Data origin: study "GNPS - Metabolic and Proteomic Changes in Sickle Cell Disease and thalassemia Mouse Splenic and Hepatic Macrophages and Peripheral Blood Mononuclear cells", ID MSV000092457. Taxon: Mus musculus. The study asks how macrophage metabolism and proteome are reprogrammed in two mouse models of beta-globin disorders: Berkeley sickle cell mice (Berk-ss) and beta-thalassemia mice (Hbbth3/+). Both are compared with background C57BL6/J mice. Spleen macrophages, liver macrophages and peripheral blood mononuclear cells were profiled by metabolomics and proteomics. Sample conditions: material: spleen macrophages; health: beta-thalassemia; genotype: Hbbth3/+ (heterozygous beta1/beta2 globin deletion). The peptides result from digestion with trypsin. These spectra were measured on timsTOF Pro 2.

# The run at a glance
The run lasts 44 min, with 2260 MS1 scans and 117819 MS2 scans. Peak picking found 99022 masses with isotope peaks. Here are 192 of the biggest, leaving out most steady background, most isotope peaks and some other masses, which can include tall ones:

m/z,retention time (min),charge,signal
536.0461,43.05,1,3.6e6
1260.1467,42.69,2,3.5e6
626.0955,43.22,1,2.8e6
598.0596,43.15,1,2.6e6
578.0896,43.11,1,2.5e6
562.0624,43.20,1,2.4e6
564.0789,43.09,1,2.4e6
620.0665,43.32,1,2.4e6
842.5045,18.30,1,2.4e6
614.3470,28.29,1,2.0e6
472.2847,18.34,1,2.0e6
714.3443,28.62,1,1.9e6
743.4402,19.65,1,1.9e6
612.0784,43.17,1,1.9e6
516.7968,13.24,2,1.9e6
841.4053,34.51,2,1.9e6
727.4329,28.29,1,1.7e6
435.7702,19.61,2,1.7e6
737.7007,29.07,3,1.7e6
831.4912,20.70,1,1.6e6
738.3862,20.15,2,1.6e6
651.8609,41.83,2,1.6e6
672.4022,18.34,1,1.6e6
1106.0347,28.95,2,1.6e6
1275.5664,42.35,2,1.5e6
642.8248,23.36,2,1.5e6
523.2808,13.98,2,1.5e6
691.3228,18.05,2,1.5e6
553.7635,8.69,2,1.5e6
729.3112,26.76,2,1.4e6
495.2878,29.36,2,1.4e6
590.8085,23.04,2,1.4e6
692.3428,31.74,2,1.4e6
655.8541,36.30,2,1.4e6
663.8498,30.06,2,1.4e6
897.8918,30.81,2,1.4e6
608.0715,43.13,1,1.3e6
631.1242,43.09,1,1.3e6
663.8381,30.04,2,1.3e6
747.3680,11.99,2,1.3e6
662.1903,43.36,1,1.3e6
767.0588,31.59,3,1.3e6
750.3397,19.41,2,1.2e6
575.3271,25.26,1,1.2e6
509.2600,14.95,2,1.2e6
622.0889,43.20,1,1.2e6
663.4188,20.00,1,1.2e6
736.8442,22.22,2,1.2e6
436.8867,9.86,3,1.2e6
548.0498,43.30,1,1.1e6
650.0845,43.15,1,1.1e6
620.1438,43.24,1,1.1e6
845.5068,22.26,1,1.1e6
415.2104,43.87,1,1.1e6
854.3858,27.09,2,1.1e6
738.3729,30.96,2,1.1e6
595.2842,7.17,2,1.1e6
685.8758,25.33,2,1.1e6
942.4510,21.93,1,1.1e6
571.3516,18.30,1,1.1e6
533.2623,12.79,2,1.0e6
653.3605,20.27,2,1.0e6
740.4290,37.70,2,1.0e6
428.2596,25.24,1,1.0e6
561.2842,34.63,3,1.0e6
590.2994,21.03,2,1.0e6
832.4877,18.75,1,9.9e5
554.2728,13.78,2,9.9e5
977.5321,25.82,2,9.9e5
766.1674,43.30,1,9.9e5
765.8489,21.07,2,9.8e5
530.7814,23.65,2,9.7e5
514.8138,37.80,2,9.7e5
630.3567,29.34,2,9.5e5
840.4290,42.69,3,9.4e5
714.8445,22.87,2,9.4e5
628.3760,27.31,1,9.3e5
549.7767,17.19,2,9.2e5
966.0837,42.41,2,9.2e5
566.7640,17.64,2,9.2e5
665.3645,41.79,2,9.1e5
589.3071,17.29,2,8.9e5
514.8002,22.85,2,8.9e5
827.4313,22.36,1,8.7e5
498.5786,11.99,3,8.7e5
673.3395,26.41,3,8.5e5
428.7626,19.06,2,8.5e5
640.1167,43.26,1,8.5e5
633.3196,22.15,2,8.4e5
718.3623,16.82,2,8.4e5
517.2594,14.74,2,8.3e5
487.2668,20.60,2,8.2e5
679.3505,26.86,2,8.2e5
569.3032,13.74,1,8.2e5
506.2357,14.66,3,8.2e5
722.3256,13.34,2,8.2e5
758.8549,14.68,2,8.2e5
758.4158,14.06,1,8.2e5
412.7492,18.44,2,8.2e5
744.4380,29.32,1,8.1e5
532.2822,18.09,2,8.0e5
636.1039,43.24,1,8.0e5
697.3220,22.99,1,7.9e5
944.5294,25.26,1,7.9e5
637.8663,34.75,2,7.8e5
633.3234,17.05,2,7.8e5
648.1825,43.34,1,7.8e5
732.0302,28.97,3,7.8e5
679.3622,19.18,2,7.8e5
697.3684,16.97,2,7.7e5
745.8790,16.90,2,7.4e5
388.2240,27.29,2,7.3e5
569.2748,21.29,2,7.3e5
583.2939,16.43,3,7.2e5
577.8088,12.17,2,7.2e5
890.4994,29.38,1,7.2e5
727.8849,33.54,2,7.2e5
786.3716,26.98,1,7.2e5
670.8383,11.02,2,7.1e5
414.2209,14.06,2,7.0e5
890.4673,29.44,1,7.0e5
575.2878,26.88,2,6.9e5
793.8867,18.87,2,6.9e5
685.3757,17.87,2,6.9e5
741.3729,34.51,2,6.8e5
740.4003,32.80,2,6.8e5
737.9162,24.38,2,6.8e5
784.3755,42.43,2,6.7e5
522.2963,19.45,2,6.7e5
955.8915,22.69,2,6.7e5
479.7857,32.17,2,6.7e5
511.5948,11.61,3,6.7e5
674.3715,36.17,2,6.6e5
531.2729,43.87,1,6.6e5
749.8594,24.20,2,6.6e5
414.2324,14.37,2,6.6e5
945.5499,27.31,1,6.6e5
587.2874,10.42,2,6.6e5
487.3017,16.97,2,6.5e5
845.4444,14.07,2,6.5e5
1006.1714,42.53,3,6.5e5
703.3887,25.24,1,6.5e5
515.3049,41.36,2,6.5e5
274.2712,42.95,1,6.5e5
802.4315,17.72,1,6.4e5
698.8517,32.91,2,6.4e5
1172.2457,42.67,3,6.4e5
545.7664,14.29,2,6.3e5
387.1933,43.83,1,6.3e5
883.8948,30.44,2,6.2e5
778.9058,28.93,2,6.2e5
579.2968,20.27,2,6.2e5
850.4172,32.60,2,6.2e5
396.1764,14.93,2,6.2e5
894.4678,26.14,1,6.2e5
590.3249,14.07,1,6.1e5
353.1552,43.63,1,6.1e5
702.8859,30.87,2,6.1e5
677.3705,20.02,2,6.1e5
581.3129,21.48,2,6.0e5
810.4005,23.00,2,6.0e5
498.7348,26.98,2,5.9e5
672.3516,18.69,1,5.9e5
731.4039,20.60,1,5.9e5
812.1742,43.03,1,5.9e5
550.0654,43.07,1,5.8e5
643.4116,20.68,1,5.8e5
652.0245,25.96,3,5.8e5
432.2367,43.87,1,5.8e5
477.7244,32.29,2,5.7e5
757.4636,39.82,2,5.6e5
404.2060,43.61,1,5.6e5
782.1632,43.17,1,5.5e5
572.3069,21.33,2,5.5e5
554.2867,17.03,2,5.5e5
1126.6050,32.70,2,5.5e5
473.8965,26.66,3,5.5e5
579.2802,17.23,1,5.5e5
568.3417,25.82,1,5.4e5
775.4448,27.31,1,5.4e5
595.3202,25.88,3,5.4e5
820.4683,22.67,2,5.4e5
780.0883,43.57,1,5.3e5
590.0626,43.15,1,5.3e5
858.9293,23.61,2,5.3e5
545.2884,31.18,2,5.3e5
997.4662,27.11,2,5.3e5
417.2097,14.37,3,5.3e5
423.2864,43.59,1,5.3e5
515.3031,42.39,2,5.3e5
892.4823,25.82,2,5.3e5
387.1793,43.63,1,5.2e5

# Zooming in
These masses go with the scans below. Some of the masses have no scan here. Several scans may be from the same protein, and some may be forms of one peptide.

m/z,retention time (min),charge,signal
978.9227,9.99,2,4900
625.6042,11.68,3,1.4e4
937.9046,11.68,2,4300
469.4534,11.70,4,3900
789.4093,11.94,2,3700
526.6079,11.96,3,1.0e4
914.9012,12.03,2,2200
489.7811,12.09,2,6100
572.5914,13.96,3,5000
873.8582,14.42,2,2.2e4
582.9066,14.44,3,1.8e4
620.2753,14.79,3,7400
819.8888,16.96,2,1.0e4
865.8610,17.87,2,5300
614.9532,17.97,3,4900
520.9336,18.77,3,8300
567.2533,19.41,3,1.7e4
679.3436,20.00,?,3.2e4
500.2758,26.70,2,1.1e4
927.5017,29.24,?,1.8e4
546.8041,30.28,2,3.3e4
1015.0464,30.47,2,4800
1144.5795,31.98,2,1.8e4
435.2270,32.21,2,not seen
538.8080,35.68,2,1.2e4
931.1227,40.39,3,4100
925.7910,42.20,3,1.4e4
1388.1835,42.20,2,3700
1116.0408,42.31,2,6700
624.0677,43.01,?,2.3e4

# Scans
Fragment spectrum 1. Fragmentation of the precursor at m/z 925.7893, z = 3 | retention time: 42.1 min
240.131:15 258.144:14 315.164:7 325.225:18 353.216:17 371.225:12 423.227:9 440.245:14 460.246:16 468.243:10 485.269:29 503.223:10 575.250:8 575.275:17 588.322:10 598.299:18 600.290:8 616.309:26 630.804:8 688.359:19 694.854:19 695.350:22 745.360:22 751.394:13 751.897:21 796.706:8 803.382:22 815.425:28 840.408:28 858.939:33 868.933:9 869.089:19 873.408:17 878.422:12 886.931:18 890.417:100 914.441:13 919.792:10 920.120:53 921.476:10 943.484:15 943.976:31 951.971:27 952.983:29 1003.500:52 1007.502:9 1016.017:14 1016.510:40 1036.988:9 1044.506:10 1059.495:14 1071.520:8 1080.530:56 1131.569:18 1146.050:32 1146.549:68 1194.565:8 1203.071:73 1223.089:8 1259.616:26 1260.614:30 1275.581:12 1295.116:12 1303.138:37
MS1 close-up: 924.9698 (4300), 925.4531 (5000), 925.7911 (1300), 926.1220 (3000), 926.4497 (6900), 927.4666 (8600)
Peak identities: 240.13 is b3-H2O | 258.14 is b3 | 315.16 is int SLN | 353.22 is b4-H2O | 371.23 is b4 | 460.25 is y4 | 468.24 is b5-NH3 | 485.27 is b5 | 575.28 is y5 | 598.30 is b6-H2O | 616.31 is b6 | 630.80 is y11^2 | 688.36 is y6 | 694.85 is y12^2 | 695.35 is y12^2+i | 745.36 is b7 | 751.39 is y13^2 | 751.90 is y13^2+i | 803.38 is y7 | 815.43 is y14^2 | 858.94 is y15^2 | 869.09 is y22^3 | 873.41 is b8 | 878.42 is b15-NH3^2 | 886.93 is b15^2 | 890.42 is y8 | 919.79 is p-H2O^3 | 920.12 is p-NH3^3 | 943.48 is b16^2 | 951.97 is y16^2 | 1003.50 is y9 | 1007.50 is y17-NH3^2 | 1016.02 is y17^2 | 1044.51 is b18^2 | 1059.50 is b9 | 1071.52 is y18-H2O^2 | 1080.53 is y18^2 | 1131.57 is y10 | 1146.05 is y19^2 | 1146.55 is y19^2+i | 1194.57 is y20-NH3^2 | 1203.07 is y20^2 | 1259.62 is y21^2 | 1260.61 is y11 | 1303.14 is y22^2
Candidates: {"GISLNMEQWSQLKEQISDIDDAVR": "99%"}
Protein: Activated RNA polymerase II transcriptional coactivator p15 (Sub1, P11031)

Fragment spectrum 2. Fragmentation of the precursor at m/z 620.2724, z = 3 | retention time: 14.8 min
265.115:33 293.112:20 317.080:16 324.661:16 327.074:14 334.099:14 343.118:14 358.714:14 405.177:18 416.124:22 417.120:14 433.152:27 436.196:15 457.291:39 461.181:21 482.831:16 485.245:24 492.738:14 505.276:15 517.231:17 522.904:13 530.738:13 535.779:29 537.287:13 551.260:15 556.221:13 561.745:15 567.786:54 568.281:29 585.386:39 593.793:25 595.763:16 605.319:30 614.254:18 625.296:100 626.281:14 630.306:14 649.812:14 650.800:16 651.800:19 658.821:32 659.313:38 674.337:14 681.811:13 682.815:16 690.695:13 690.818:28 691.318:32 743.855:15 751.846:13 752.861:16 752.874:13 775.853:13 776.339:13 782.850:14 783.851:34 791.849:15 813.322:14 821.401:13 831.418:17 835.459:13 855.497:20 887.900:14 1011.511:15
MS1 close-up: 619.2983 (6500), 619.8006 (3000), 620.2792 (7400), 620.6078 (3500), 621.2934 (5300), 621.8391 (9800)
Peak identities: 265.12 is a2 | 293.11 is b2 | 457.29 is y4 | 461.18 is b3-H2O | 522.90 is y13^3 | 567.79 is y10^2 | 585.39 is y5 | 625.30 is y11^2 | 658.82 is y12-CH4SO^2 | 681.81 is y12-H2O^2 | 690.82 is y12^2 | 691.32 is y12^2+i | 783.85 is y13^2
Candidates: {"EYWMDSEGEM[+15.9949]KPGRK": "90%"}
Protein: Activated RNA polymerase II transcriptional coactivator p15 (Sub1, P11031)

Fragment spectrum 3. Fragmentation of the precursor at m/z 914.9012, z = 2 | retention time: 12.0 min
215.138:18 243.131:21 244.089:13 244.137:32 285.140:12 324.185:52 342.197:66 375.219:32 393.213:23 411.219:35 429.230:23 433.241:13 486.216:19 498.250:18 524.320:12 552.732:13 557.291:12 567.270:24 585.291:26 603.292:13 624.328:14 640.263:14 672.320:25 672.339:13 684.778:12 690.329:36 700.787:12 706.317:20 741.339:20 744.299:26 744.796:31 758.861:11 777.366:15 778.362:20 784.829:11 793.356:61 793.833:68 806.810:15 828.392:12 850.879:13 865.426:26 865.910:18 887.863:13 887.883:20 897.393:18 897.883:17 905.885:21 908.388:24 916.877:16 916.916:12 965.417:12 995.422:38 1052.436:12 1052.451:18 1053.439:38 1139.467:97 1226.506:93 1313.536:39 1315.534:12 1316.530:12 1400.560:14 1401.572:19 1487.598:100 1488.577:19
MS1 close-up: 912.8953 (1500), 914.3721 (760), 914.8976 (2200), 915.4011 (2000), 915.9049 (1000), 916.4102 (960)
Peak identities: 215.14 is a2 | 243.13 is b2 | 324.19 is b3-H2O | 342.20 is b3 | 375.22 is y3 | 411.22 is b4-H2O | 429.23 is b4 | 498.25 is b5-H2O | 585.29 is b6-H2O | 603.29 is b6 | 672.32 is b7-H2O | 690.33 is b7 | 700.79 is y14^2 | 706.32 is y6 | 744.30 is y15^2 | 744.80 is y15^2+i | 777.37 is b8 | 784.83 is y16-H2O^2 | 793.36 is y7 | 793.83 is y16^2 | 905.89 is p-H2O^2 | 908.39 is y8 | 995.42 is y9 | 1052.44 is y10 | 1139.47 is y11 | 1226.51 is y12 | 1313.54 is y13 | 1400.56 is y14 | 1401.57 is y14+i | 1487.60 is y15
Candidates: {"ELVSSSSSGSDSDSEVEK": "99%"}
Protein: Activated RNA polymerase II transcriptional coactivator p15 (Sub1, P11031)

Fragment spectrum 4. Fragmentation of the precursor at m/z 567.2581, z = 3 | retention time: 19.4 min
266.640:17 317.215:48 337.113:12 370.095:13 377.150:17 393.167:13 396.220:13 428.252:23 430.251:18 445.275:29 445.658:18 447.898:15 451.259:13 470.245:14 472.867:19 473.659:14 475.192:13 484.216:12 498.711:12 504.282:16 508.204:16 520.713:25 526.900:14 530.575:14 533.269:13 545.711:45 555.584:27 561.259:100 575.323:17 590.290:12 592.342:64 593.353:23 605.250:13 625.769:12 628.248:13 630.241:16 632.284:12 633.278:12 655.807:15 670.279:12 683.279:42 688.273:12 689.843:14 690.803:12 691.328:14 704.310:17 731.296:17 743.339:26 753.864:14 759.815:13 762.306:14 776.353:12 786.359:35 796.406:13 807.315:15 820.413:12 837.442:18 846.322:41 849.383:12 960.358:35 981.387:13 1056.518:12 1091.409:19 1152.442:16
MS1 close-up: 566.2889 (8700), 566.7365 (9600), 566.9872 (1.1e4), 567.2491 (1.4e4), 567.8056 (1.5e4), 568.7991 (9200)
Peak identities: 317.22 is y3 | 428.25 is y4-NH3 | 445.28 is y4 | 545.71 is b10-H2O^2 | 561.26 is p-H2O^3 | 575.32 is y5-NH3 | 592.34 is y5 | 628.25 is b11^2 | 655.81 is y11^2 | 683.28 is b12-H2O^2 | 690.80 is y12-NH3^2 | 731.30 is b7-NH3 | 786.36 is y14^2 | 820.41 is y7-NH3 | 837.44 is y7 | 846.32 is b8-NH3 | 960.36 is b9-NH3 | 1091.41 is b10-NH3
Candidates: {"QSSSSRDDNMFQIGK": "90%"}
Protein: Activated RNA polymerase II transcriptional coactivator p15 (Sub1, P11031)

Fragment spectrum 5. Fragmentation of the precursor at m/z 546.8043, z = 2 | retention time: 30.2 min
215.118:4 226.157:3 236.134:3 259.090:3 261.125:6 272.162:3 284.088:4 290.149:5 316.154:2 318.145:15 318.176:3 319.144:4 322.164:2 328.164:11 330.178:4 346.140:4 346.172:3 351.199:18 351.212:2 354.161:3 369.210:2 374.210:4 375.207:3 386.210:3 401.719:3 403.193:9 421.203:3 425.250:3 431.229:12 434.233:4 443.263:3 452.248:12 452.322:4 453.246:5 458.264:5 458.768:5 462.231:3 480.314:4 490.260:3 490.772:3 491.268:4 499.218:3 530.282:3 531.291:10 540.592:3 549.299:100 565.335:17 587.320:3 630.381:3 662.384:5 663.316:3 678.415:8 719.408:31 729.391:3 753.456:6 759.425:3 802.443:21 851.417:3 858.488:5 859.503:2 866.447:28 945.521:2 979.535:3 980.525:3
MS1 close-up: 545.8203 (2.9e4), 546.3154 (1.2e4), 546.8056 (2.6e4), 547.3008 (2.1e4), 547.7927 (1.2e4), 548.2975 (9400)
Peak identities: 261.13 is int LM[+15.9949] | 318.15 is int LM[+15.9949]G | 328.16 is int PTF-H2O | 346.17 is int PTF | 351.20 is y3 | 369.21 is int GIPT | 374.21 is b3 | 403.19 is int PTFG | 431.23 is b4 | 434.23 is y4-H2O | 452.25 is y4 | 458.26 is y9-CH4SO^2 | 458.77 is y9-CH4SO^2+i | 480.31 is b5-CH4SO | 490.26 is y9^2 | 531.29 is y5-H2O | 549.30 is y5 | 662.38 is y6 | 678.42 is b7-CH4SO | 719.41 is y7 | 802.44 is y8-CH4SO | 866.45 is y8 | 979.54 is y9
Candidates: {"LLM[+15.9949]GIPTFGK": "99%"}
Protein: Chitinase-3-like protein 1 (Chi3l1, Q61362)

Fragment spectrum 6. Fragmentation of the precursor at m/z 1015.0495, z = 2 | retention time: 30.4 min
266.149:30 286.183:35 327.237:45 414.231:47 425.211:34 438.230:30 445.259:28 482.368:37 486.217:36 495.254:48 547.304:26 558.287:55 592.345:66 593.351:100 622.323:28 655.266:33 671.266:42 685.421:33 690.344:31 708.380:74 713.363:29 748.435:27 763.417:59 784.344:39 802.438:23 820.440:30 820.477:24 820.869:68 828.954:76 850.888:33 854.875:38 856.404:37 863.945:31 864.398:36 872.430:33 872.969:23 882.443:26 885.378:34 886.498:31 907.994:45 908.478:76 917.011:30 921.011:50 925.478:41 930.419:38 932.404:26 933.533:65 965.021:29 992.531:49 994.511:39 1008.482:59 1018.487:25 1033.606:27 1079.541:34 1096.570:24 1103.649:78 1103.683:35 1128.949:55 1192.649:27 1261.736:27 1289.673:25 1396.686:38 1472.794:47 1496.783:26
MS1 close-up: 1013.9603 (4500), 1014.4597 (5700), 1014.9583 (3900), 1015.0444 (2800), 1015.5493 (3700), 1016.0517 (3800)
Peak identities: 558.29 is b7 | 592.35 is y5 | 690.34 is y6-NH3 | 802.44 is y7-H2O | 820.44 is y7 | 828.95 is y16^2 | 863.95 is y17-NH3^2 | 907.99 is y18^2 | 933.53 is y8 | 1079.54 is b12-NH3 | 1096.57 is b12
Candidates: {"TLASAGGPDNLVLLDPGKYK": "90%"}
Protein: Alpha-adducin (Add1, Q9QYC0)

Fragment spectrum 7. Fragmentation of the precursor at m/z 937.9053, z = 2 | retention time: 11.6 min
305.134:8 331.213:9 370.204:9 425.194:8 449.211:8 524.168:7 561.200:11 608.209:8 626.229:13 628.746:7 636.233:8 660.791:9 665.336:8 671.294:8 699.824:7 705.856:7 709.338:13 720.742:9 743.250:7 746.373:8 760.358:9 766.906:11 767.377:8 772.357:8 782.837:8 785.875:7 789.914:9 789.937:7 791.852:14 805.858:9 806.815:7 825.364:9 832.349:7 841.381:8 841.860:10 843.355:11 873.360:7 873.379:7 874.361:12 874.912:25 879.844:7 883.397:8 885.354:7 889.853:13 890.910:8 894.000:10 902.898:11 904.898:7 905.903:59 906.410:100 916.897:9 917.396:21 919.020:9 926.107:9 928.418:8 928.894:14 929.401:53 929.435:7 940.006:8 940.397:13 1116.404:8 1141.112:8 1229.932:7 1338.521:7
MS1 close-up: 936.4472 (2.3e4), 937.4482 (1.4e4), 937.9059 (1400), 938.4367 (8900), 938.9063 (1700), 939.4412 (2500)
Peak identities: 608.21 is b4-H2O | 626.23 is b4 | 782.84 is y13-H2O^2 | 791.85 is y13^2 | 841.38 is y14-CH4SO^2 | 873.38 is y14^2 | 905.90 is p-CH4SO^2 | 906.41 is p-CH4SO^2+i | 928.89 is p-H2O^2 | 929.40 is p-NH3^2
Candidates: {"EYWM[+15.9949]DSEGEM[+15.9949]KPGRK": "60%"}
Protein: Activated RNA polymerase II transcriptional coactivator p15 (Sub1, P11031), if the peptide is right

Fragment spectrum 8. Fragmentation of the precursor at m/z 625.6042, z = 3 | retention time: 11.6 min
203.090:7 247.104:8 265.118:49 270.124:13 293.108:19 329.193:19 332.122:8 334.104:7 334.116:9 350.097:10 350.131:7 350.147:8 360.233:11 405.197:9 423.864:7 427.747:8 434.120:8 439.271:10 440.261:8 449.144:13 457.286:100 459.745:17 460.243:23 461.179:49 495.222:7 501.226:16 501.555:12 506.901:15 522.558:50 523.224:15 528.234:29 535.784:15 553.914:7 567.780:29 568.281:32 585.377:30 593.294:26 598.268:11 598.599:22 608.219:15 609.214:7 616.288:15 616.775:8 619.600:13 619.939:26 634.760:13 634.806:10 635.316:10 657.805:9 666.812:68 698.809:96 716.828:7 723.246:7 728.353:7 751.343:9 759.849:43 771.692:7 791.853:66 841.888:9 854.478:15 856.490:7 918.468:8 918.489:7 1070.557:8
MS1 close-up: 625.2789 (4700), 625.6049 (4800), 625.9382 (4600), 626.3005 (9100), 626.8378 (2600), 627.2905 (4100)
Against scan 2, the neutral mass is about 16.00 Da heavier. Shared peaks include that scan's b2, y4, y5 and y10^2. Moved by the same mass, divided by the ion's charge: scan 2's y12^2 to 698.81, y13^2 to 791.85, y13^3 to 528.23.
Peak identities: 265.12 is a2 | 293.11 is b2 | 334.10 is int GEM[+15.9949] | 350.15 is int YW | 360.23 is y3 | 427.75 is y8-CH4SO^2 | 440.26 is y4-NH3 | 449.14 is int WM[+15.9949]D | 457.29 is y4 | 459.75 is y8^2 | 461.18 is b3-H2O | 528.23 is y13^3 | 535.78 is y10-CH4SO^2 | 567.78 is y10^2 | 568.28 is y10^2+i | 585.38 is y5 | 608.22 is b4-H2O | 616.29 is y11-H2O^2 | 616.78 is y11-NH3^2 | 619.60 is p-H2O^3 | 619.94 is p-NH3^3 | 666.81 is y12-CH4SO^2 | 698.81 is y12^2 | 723.25 is b5-H2O | 759.85 is y13-CH4SO^2 | 791.85 is y13^2 | 854.48 is y8-CH4SO | 918.49 is y8 | 1070.56 is y10-CH4SO
Candidates: {"EYWM[+15.9949]DSEGEM[+15.9949]KPGRK": "99%"}
Protein: Activated RNA polymerase II transcriptional coactivator p15 (Sub1, P11031)

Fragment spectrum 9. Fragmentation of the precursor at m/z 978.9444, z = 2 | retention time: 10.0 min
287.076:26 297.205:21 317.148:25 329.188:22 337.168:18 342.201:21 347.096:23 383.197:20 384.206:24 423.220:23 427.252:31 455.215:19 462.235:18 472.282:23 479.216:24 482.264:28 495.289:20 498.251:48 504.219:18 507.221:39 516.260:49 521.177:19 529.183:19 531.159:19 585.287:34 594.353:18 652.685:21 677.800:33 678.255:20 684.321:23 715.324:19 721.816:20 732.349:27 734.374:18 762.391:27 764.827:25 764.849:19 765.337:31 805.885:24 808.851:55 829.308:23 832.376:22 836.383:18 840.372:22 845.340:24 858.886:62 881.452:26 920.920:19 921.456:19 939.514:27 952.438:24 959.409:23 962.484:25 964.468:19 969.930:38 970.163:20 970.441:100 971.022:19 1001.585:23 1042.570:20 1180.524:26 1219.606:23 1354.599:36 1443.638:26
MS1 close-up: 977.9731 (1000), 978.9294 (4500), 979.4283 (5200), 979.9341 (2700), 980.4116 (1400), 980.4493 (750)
Against scan 3, this peptide measures about 128.09 Da heavier. Shared peaks include that scan's b3. Shifted by that mass, divided by the ion's charge: scan 3's y7 to 921.46 (y8 here), y10 to 1180.52 (y11 here), y12 to 1354.60 (y13 here), y14^2 to 764.83 (y15^2 here).
Peak identities: 342.20 is b3 | 498.25 is b5-H2O | 516.26 is b5 | 585.29 is b6-H2O | 677.80 is y13^2 | 764.83 is y15^2 | 921.46 is y8 | 969.93 is p-H2O^2 | 970.44 is p-NH3^2 | 1180.52 is y11 | 1354.60 is y13
Candidates: {"ELVSSSSSGSDSDSEVEKK": "90%"}
Protein: Activated RNA polymerase II transcriptional coactivator p15 (Sub1, P11031)

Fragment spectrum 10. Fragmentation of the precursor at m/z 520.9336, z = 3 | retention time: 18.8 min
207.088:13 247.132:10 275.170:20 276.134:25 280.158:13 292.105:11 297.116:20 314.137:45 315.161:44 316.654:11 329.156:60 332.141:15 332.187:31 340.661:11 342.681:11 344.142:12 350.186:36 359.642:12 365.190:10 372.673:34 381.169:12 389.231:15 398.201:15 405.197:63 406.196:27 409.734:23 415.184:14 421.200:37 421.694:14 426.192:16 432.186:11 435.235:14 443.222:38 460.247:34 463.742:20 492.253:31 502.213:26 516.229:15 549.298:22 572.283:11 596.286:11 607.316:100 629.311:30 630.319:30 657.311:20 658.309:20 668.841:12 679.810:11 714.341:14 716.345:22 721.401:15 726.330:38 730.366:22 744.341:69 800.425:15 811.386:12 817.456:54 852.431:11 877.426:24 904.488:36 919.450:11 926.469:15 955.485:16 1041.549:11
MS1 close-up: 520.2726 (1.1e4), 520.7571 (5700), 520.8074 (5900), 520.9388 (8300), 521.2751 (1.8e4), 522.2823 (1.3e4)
Peak identities: 275.17 is y2 | 276.13 is int FQ | 315.16 is y3-NH3 | 329.16 is b6^2 | 332.19 is y3 | 372.67 is b7^2 | 421.20 is b8^2 | 435.24 is int HSPL | 443.22 is y4-NH3 | 460.25 is y4 | 607.32 is y5 | 629.31 is a6 | 657.31 is b6 | 668.84 is y12^2 | 716.35 is a7 | 726.33 is b7-H2O | 744.34 is b7 | 800.43 is y7-NH3 | 817.46 is y7 | 904.49 is y8 | 1041.55 is y9
Candidates: {"[-17.0265]-QITGHHSPLFQGQK": "99%"}
Protein: Chitinase-3-like protein 1 (Chi3l1, Q61362)

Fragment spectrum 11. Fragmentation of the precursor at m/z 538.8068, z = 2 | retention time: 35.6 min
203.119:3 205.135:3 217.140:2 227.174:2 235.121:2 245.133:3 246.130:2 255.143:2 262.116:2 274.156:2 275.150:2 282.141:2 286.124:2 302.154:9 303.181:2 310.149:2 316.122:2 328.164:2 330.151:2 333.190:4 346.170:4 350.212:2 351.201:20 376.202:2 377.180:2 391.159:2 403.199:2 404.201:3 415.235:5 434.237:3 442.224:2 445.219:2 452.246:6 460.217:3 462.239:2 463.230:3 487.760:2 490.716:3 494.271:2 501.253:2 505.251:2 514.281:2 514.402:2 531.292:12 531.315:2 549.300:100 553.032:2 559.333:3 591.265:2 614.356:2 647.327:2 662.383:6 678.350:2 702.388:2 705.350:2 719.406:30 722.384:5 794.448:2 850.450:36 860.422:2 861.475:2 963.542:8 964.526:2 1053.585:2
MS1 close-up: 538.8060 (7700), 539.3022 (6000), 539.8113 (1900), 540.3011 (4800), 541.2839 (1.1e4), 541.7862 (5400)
Compared with scan 5, the neutral mass is about 16.00 Da lighter. Shared peaks include that scan's y3, y4, y5, y6 and y7. Shifted by that mass: that scan's b4 to 415.24, y8 to 850.45.
Peak identities: 227.17 is b2 | 275.15 is y5^2 | 302.15 is int LMG | 333.19 is y3-H2O | 351.20 is y3 | 403.20 is int PTFG | 415.24 is b4 | 434.24 is y4-H2O | 452.25 is y4 | 531.29 is y5-H2O | 549.30 is y5 | 662.38 is y6 | 719.41 is y7 | 850.45 is y8
Candidates: {"LLMGIPTFGK": "99%"}
Protein: Chitinase-3-like protein 1 (Chi3l1, Q61362)

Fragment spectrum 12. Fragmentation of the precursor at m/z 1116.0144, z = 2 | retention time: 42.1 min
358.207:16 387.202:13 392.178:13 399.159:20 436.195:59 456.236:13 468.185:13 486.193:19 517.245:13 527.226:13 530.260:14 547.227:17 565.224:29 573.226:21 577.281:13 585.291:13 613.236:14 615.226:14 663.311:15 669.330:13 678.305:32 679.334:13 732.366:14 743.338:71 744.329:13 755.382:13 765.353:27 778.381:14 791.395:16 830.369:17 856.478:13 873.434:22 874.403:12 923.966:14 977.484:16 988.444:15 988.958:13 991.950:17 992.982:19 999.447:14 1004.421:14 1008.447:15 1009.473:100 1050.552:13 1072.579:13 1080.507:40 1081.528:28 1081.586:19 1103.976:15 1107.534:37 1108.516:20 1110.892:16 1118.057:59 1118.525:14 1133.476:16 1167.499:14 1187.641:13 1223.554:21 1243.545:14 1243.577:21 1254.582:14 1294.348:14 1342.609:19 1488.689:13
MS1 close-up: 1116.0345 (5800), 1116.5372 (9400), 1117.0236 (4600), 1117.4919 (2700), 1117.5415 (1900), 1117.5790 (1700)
Peak identities: 436.20 is y3 | 468.19 is b4-H2O | 486.19 is b4 | 547.23 is y4-H2O | 573.23 is b5 | 613.24 is b6-NH3 | 743.34 is b7 | 765.35 is y6 | 830.37 is b8 | 988.44 is b10 | 1009.47 is y8 | 1080.51 is y9 | 1133.48 is b11-H2O | 1243.58 is y10 | 1488.69 is y13
Candidates: {"C[+57.0215]LTQ[-17.0265]SGISGTYAPFSLETC[+57.0215]R": "40%"}
Protein: Grancalcin (Gca, Q8VC88), if the peptide is right

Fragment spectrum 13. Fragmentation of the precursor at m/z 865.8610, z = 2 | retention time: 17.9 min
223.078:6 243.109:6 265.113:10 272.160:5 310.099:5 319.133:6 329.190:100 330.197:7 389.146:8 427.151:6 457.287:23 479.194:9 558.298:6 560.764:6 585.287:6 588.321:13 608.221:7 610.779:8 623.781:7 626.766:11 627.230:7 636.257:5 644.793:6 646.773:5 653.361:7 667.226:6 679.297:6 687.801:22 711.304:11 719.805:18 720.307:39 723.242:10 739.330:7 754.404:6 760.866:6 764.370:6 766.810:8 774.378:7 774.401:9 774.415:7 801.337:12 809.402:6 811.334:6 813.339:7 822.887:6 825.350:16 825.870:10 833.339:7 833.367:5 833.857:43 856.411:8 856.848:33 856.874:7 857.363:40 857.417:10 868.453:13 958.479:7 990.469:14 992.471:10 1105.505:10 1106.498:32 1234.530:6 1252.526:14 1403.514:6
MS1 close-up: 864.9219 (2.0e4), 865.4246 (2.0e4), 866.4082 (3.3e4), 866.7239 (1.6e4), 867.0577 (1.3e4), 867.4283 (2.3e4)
Against scan 2, this peptide measures about 128.09 Da lighter. Shifted by that mass, divided by the ion's charge: that scan's y5 to 457.29 (y4 here), y12^2 to 626.77 (y11^2 here), y13^2 to 719.81 (y12^2 here).
Peak identities: 329.19 is y3 | 457.29 is y4 | 479.19 is b3 | 588.32 is y5 | 608.22 is b4-H2O | 626.77 is y11^2 | 711.30 is y12-NH3^2 | 719.81 is y12^2 | 723.24 is b5-H2O | 774.40 is y7 | 801.34 is y13^2 | 833.86 is p-CH4SO^2 | 856.85 is p-H2O^2 | 857.36 is p-NH3^2 | 990.47 is y9 | 1105.51 is y10 | 1234.53 is y11-H2O | 1252.53 is y11
Candidates: {"EYWM[+15.9949]DSEGEMKPGR": "99%"}
Protein: Activated RNA polymerase II transcriptional coactivator p15 (Sub1, P11031)

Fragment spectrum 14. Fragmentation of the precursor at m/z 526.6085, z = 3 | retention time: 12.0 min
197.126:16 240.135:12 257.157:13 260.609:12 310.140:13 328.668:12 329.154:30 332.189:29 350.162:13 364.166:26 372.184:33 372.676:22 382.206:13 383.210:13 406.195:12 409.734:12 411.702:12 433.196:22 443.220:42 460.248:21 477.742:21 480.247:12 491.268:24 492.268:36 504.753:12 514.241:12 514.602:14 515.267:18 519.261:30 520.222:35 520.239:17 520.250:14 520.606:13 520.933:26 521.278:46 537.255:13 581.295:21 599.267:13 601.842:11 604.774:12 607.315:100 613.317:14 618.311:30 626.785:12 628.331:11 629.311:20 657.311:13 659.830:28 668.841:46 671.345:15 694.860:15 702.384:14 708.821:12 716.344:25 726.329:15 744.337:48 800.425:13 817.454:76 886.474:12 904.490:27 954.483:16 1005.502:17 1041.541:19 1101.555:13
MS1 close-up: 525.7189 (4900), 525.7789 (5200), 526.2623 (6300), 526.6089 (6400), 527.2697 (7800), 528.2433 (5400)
Compared with scan 10, the neutral mass is about 17.02 Da heavier. Recurring here: scan 10's y3, y4, y5, y7, y8, y9 and y12^2.
Peak identities: 257.16 is y2-H2O | 328.67 is b6-H2O^2 | 329.15 is b6-NH3^2 | 332.19 is y3 | 372.18 is b7-H2O^2 | 372.68 is b7-NH3^2 | 382.21 is b4-H2O | 443.22 is y4-NH3 | 460.25 is y4 | 477.74 is b9-NH3^2 | 519.26 is b5-H2O | 520.25 is b5-NH3 | 520.61 is p-H2O^3 | 520.93 is p-NH3^3 | 521.28 is y9^2 | 581.30 is y10-NH3^2 | 607.32 is y5 | 618.31 is y11^2 | 657.31 is b6-NH3 | 659.83 is y12-H2O^2 | 668.84 is y12^2 | 671.35 is int PLFQGQ | 716.34 is b13^2 | 744.34 is b7-NH3 | 800.43 is y7-NH3 | 817.45 is y7 | 886.47 is y8-H2O | 904.49 is y8 | 954.48 is b9-NH3 | 1041.54 is y9 | 1101.56 is b10-NH3
Candidates: {"QITGHHSPLFQGQK": "99%"}
Protein: Chitinase-3-like protein 1 (Chi3l1, Q61362)

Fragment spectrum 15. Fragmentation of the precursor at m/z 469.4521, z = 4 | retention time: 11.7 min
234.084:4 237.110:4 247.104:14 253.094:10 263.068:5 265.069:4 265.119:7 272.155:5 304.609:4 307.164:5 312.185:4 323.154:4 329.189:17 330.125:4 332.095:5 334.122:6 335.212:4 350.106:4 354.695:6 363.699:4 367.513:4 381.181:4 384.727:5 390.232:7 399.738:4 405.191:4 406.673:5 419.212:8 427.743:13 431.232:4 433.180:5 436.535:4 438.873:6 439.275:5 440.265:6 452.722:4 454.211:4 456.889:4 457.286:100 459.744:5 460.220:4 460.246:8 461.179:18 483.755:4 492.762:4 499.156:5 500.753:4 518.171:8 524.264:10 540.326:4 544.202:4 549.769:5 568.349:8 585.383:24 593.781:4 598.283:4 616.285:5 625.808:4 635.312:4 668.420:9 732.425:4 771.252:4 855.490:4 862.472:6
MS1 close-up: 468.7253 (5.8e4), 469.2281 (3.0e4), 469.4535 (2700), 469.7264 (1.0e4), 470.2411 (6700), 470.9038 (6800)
Same neutral mass as scan 8, at another charge and at about the same time. The peaks in common include that scan's y4, y5 and y8^2.
Peak identities: 265.12 is a2 | 427.74 is y8-CH4SO^2 | 431.23 is y7^2 | 439.28 is y4-H2O | 440.27 is y4-NH3 | 457.29 is y4 | 459.74 is y8^2 | 461.18 is b3-H2O | 524.26 is y9^2 | 568.35 is y5-NH3 | 585.38 is y5 | 616.29 is y11-H2O^2 | 668.42 is y6-CH4SO | 732.43 is y6
Candidates: {"EYWM[+15.9949]DSEGEM[+15.9949]KPGRK": "90%"}
Protein: Activated RNA polymerase II transcriptional coactivator p15 (Sub1, P11031)

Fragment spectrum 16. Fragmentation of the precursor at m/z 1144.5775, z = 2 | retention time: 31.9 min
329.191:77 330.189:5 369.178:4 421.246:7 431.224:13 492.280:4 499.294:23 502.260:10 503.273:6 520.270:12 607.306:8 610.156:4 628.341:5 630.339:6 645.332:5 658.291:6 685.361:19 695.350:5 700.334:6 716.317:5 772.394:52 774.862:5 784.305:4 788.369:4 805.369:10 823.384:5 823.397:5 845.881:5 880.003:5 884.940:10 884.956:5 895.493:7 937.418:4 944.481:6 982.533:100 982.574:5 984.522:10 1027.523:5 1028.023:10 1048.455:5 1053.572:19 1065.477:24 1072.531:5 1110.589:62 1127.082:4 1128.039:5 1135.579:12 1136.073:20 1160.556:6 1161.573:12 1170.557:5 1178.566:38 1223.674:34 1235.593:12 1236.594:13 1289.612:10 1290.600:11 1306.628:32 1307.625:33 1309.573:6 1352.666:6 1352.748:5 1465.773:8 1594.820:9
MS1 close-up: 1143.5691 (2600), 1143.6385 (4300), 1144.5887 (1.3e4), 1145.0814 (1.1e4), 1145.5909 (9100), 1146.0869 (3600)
Peak identities: 329.19 is y3 | 431.22 is b4-H2O | 492.28 is a5 | 499.29 is y5 | 502.26 is b5-H2O | 520.27 is b5 | 607.31 is b6 | 628.34 is y6 | 685.36 is y7 | 772.39 is y8 | 805.37 is b8-H2O | 823.38 is b8 | 884.94 is y18^2 | 937.42 is b9 | 982.53 is y10 | 1027.52 is y21^2 | 1028.02 is y21^2+i | 1048.46 is b10-NH3 | 1053.57 is y11 | 1065.48 is b10 | 1110.59 is y12 | 1135.58 is p-H2O^2 | 1136.07 is p-NH3^2 | 1160.56 is b11-H2O | 1178.57 is b11 | 1223.67 is y13 | 1235.59 is b12 | 1236.59 is b12+i | 1289.61 is b13-NH3 | 1306.63 is b13 | 1307.63 is b13+i | 1465.77 is y15 | 1594.82 is y16
Candidates: {"SFTLASSENQLGAPISGEGLPGR": "99%"}
Protein: Chitinase-3-like protein 1 (Chi3l1, Q61362)

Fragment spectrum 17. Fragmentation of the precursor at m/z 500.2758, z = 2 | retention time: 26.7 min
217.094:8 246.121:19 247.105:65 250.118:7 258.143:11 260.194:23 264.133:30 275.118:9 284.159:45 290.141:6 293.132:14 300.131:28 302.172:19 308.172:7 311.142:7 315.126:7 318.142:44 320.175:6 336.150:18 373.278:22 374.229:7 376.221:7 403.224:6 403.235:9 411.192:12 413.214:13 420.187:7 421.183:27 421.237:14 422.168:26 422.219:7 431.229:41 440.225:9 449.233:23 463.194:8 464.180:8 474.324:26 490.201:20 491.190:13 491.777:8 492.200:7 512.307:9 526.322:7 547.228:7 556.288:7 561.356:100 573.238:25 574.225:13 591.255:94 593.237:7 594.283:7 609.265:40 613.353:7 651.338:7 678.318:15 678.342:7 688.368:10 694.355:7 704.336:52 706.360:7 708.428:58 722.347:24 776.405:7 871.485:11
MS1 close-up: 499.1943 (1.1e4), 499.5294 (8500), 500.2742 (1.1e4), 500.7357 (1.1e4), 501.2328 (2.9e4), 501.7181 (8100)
Peak identities: 260.19 is y2 | 264.13 is a2 | 318.14 is int FST-H2O | 336.15 is int FST | 373.28 is y3 | 421.18 is b3-H2O | 422.17 is b3-NH3 | 449.23 is int FSTL | 474.32 is y4 | 561.36 is y5 | 609.27 is b5-H2O | 708.43 is y6 | 722.35 is b6-H2O | 871.49 is y7
Candidates: {"QYFSTLIK": "99%"}
Protein: Chitinase-3-like protein 1 (Chi3l1, Q61362)

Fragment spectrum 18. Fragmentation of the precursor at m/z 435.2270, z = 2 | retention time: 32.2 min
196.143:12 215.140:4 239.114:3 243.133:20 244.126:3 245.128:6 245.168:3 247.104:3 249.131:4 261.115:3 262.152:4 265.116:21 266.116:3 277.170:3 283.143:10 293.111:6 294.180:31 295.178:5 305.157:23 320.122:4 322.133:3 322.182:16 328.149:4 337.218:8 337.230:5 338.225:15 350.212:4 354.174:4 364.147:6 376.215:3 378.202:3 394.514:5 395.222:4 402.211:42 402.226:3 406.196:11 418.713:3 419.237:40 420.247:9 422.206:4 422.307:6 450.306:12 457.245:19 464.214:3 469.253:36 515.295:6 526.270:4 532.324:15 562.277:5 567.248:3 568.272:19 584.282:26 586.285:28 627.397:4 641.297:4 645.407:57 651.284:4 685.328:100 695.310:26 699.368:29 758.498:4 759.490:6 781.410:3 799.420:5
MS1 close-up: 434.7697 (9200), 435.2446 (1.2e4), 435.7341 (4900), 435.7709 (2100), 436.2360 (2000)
Peak identities: 305.16 is y2-NH3 | 322.18 is y2 | 364.15 is int TDF | 469.25 is y3 | 567.25 is y4-NH3 | 584.28 is y4 | 685.33 is y5
Candidates: {"ALTDFFR": "65%"}
Protein: Grancalcin (Gca, Q8VC88), if the peptide is right

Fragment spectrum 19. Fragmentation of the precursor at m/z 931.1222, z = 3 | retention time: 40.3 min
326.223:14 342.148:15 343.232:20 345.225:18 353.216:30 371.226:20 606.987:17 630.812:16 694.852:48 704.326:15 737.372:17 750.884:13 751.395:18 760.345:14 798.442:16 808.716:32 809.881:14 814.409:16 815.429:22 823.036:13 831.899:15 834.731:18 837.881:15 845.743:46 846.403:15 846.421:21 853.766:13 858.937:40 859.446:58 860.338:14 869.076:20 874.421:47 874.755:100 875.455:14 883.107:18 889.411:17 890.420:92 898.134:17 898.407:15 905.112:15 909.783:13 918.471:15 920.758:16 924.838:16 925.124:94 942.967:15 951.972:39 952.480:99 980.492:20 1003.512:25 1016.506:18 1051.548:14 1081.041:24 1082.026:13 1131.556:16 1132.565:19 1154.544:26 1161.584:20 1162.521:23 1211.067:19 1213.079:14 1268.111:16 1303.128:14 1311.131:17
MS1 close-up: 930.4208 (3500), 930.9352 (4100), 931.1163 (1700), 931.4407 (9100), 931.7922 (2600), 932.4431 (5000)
Compared with scan 1, this peptide measures about 16.00 Da heavier. Shared peaks include scan 1's y9, y10, y11^2, y12^2, y13^2, y14^2, y15^2 and y16^2. Moved by the same mass, divided by the ion's charge: that scan's b8 to 889.41, y20^2 to 1211.07, y22^2 to 1311.13, y22^3 to 874.42.
Peak identities: 343.23 is a4 | 345.23 is y3 | 353.22 is b4-H2O | 371.23 is b4 | 630.81 is y11^2 | 694.85 is y12^2 | 751.40 is y13^2 | 815.43 is y14^2 | 858.94 is y15^2 | 859.45 is y15^2+i | 874.42 is y22^3 | 874.76 is y22^3+i | 889.41 is b8 | 890.42 is y8 | 925.12 is p-H2O^3 | 942.97 is b16-NH3^2 | 951.97 is y16^2 | 1003.51 is y9 | 1131.56 is y10 | 1132.57 is y10+i | 1162.52 is b10 | 1211.07 is y20^2 | 1311.13 is y22^2
Candidates: {"GISLNM[+15.9949]EQWSQLKEQISDIDDAVR": "99%"}
Protein: Activated RNA polymerase II transcriptional coactivator p15 (Sub1, P11031)

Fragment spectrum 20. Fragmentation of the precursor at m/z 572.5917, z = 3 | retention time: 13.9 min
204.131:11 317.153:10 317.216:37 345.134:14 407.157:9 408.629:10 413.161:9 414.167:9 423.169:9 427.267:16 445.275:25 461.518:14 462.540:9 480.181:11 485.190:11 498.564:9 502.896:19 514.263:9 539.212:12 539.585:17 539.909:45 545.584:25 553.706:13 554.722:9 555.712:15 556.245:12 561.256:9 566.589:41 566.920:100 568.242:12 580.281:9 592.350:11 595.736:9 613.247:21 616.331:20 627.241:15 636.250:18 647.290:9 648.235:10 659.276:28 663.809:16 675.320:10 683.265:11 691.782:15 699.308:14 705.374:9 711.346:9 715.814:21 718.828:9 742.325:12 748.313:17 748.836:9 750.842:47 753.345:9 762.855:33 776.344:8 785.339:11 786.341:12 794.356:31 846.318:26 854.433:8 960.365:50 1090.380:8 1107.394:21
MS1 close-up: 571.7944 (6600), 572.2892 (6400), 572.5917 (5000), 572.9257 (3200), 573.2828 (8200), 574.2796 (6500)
Against scan 4, this peptide measures about 16.00 Da heavier. The peaks in common include that scan's y3, y4 and y5. Shifted by that mass, divided by the ion's charge: scan 4's b11^2 to 636.25, y11^2 to 663.81, y14^2 to 794.36.
Peak identities: 204.13 is y2 | 317.15 is b6^2 | 317.22 is y3 | 423.17 is b8-H2O^2 | 427.27 is y4-H2O | 445.28 is y4 | 553.71 is b10-H2O^2 | 566.59 is p-H2O^3 | 566.92 is p-NH3^3 | 592.35 is y5 | 627.24 is b11-H2O^2 | 636.25 is b11^2 | 663.81 is y11^2 | 742.33 is y13-NH3^2 | 748.31 is b7 | 750.84 is y13^2 | 785.34 is b14^2 | 794.36 is y14^2 | 846.32 is b8-NH3 | 960.37 is b9-NH3 | 1107.39 is b10-NH3
Candidates: {"QSSSSRDDNM[+15.9949]FQIGK": "99%"}
Protein: Activated RNA polymerase II transcriptional coactivator p15 (Sub1, P11031)

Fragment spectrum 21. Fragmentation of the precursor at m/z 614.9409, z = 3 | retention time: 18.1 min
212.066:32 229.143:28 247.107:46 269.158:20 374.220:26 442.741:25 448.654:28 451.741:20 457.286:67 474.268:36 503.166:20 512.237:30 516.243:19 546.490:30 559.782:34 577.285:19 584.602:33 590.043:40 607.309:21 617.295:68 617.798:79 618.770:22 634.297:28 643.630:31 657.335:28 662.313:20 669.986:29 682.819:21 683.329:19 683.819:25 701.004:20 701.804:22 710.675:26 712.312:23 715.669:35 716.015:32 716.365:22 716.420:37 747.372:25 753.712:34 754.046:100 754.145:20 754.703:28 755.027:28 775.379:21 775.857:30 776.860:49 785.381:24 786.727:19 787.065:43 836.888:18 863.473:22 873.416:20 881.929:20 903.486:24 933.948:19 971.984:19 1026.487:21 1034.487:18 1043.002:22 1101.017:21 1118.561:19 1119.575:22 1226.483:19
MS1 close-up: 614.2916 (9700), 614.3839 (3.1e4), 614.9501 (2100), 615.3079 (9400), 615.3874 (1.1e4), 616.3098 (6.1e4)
Compared with scan 2, the neutral mass is about 15.99 Da lighter. Shared peaks include that scan's y4. Moved by the same mass, divided by the ion's charge: that scan's y10^2 to 559.78, y11^2 to 617.30, y12^2 to 682.82, y13^2 to 775.86.
Peak identities: 229.14 is y4^2 | 442.74 is y8-H2O^2 | 451.74 is y8^2 | 457.29 is y4 | 559.78 is y10^2 | 617.30 is y11^2 | 617.80 is y11^2+i | 682.82 is y12^2 | 716.42 is y6 | 775.86 is y13^2 | 1118.56 is y10
Candidates: {"EYWMDSEGEMKPGRK": "99%"}
Protein: Activated RNA polymerase II transcriptional coactivator p15 (Sub1, P11031)

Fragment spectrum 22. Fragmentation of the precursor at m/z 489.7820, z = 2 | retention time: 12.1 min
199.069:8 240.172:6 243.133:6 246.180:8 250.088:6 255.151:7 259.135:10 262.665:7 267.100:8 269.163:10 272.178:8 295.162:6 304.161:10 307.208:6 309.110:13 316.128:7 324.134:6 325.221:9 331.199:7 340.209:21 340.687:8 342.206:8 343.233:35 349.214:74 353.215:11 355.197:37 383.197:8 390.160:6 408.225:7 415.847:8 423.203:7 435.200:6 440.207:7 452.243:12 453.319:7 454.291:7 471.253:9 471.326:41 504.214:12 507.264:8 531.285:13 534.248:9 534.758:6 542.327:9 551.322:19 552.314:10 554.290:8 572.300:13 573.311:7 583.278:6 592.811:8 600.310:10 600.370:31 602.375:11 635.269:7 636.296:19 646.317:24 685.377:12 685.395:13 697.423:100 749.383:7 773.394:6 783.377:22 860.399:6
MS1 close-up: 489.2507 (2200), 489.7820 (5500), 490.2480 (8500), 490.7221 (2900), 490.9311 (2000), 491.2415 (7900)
Peak identities: 246.18 is y2 | 325.22 is y3-H2O | 340.21 is y6-H2O^2 | 343.23 is y3 | 349.21 is y6^2 | 355.20 is int PEK | 453.32 is y4-H2O | 471.33 is y4 | 600.37 is y5 | 697.42 is y6
Candidates: {"[-17.0265]-QAVPEKPVK": "99%"}
Protein: Activated RNA polymerase II transcriptional coactivator p15 (Sub1, P11031)

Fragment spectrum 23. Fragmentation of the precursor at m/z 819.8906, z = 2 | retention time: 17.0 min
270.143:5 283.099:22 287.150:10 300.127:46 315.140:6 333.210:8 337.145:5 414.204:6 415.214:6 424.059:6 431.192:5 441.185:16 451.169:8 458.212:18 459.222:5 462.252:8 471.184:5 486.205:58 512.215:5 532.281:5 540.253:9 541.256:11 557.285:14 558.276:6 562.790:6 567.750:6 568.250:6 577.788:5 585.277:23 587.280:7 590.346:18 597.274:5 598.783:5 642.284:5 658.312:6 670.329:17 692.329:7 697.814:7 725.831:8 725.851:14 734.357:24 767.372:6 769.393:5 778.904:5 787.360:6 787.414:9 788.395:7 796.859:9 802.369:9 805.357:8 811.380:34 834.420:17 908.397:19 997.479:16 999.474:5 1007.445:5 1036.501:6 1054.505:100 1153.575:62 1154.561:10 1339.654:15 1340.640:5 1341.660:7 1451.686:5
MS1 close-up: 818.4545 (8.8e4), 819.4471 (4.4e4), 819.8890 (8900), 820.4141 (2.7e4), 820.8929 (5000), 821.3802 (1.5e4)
Peak identities: 283.10 is b3-NH3 | 300.13 is b3 | 333.21 is y3 | 458.21 is a4 | 462.25 is y4 | 486.21 is b4 | 557.29 is a5 | 568.25 is b5-NH3 | 585.28 is b5 | 590.35 is y5 | 670.33 is y11^2 | 725.85 is y12-NH3^2 | 734.36 is y12^2 | 787.36 is b7-H2O | 805.36 is b7 | 811.38 is p-NH3^2 | 834.42 is y7 | 997.48 is y8 | 1036.50 is y9-H2O | 1054.51 is y9 | 1153.58 is y10 | 1339.65 is y11
Candidates: {"GNQWVGYEDKESVK": "99%"}
Protein: Chitinase-3-like protein 1 (Chi3l1, Q61362)

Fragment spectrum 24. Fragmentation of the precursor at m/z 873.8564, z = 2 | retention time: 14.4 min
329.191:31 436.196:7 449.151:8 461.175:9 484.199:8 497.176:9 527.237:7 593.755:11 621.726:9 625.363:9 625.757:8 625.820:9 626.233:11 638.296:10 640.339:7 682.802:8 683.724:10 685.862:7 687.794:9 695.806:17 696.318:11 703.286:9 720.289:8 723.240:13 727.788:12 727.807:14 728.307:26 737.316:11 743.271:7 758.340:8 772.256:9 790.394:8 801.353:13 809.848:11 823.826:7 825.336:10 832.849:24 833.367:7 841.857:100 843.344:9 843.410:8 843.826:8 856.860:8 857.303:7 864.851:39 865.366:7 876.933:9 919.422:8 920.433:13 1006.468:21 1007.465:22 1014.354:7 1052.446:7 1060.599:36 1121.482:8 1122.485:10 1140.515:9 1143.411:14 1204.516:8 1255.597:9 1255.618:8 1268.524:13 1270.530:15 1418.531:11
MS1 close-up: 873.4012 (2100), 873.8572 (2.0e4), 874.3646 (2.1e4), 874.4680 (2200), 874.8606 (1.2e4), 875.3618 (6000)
Relative to scan 13, the neutral mass is about 15.99 Da heavier. Shared peaks include scan 13's y3. Shifted by that mass, divided by the ion's charge: scan 13's y7 to 790.39, y9 to 1006.47, y10 to 1121.48, y11 to 1268.52, y12^2 to 727.81.
Peak identities: 329.19 is y3 | 449.15 is int WM[+15.9949]D | 461.18 is b3-H2O | 625.76 is y11-H2O^2 | 626.23 is b4 | 695.81 is y12-CH4SO^2 | 723.24 is b5-H2O | 727.81 is y12^2 | 790.39 is y7 | 841.86 is p-CH4SO^2 | 864.85 is p-H2O^2 | 919.42 is y8 | 1006.47 is y9 | 1007.47 is y9+i | 1014.35 is b8 | 1121.48 is y10 | 1122.49 is y10+i | 1143.41 is b9 | 1268.52 is y11 | 1418.53 is b11
Candidates: {"EYWM[+15.9949]DSEGEM[+15.9949]KPGR": "99%"}
Protein: Activated RNA polymerase II transcriptional coactivator p15 (Sub1, P11031)

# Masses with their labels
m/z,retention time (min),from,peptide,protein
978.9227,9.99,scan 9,ELVSSSSSGSDSDSEVEKK,Sub1
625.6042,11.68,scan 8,EYWM[+15.9949]DSEGEM[+15.9949]KPGRK,Sub1
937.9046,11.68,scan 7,EYWM[+15.9949]DSEGEM[+15.9949]KPGRK (uncertain),"Sub1, if the peptide is right"
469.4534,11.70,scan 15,EYWM[+15.9949]DSEGEM[+15.9949]KPGRK,Sub1
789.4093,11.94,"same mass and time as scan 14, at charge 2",QITGHHSPLFQGQK,Chi3l1
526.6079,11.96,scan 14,QITGHHSPLFQGQK,Chi3l1
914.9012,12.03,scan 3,ELVSSSSSGSDSDSEVEK,Sub1
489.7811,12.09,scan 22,[-17.0265]-QAVPEKPVK,Sub1
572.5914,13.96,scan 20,QSSSSRDDNM[+15.9949]FQIGK,Sub1
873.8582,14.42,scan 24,EYWM[+15.9949]DSEGEM[+15.9949]KPGR,Sub1
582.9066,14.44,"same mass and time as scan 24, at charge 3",EYWM[+15.9949]DSEGEM[+15.9949]KPGR,Sub1
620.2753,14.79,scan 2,EYWMDSEGEM[+15.9949]KPGRK,Sub1
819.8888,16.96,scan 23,GNQWVGYEDKESVK,Chi3l1
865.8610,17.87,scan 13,EYWM[+15.9949]DSEGEMKPGR,Sub1
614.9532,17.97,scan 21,EYWMDSEGEMKPGRK,Sub1
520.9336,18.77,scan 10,[-17.0265]-QITGHHSPLFQGQK,Chi3l1
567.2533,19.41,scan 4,QSSSSRDDNMFQIGK,Sub1
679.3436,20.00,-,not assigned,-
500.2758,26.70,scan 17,QYFSTLIK,Chi3l1
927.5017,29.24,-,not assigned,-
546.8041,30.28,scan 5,LLM[+15.9949]GIPTFGK,Chi3l1
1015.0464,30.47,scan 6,TLASAGGPDNLVLLDPGKYK,Add1
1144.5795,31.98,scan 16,SFTLASSENQLGAPISGEGLPGR,Chi3l1
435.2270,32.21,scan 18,ALTDFFR (uncertain),"Gca, if the peptide is right"
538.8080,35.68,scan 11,LLMGIPTFGK,Chi3l1
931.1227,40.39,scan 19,GISLNM[+15.9949]EQWSQLKEQISDIDDAVR,Sub1
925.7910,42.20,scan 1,GISLNMEQWSQLKEQISDIDDAVR,Sub1
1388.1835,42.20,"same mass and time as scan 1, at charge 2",GISLNMEQWSQLKEQISDIDDAVR,Sub1
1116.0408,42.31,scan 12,C[+57.0215]LTQ[-17.0265]SGISGTYAPFSLETC[+57.0215]R (only a guess),"Gca, if the peptide is right"
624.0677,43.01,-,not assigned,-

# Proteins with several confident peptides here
- Scans 1, 2, 3, 4, 8, 9, 13, 15, 19, 20, 21, 22 and 24: 7 peptides of Activated RNA polymerase II transcriptional coactivator p15 (Sub1, P11031). These scans cover residues 6-24, 30-38, 54-68 and 87-125 of its 127 residues. Scan 7 may belong here too.
- Scans 5, 10, 11, 14, 16, 17 and 23: 5 peptides of Chitinase-3-like protein 1 (Chi3l1, Q61362). These scans cover residues 157-164, 223-236, 263-295 and 331-344 of its 389 residues.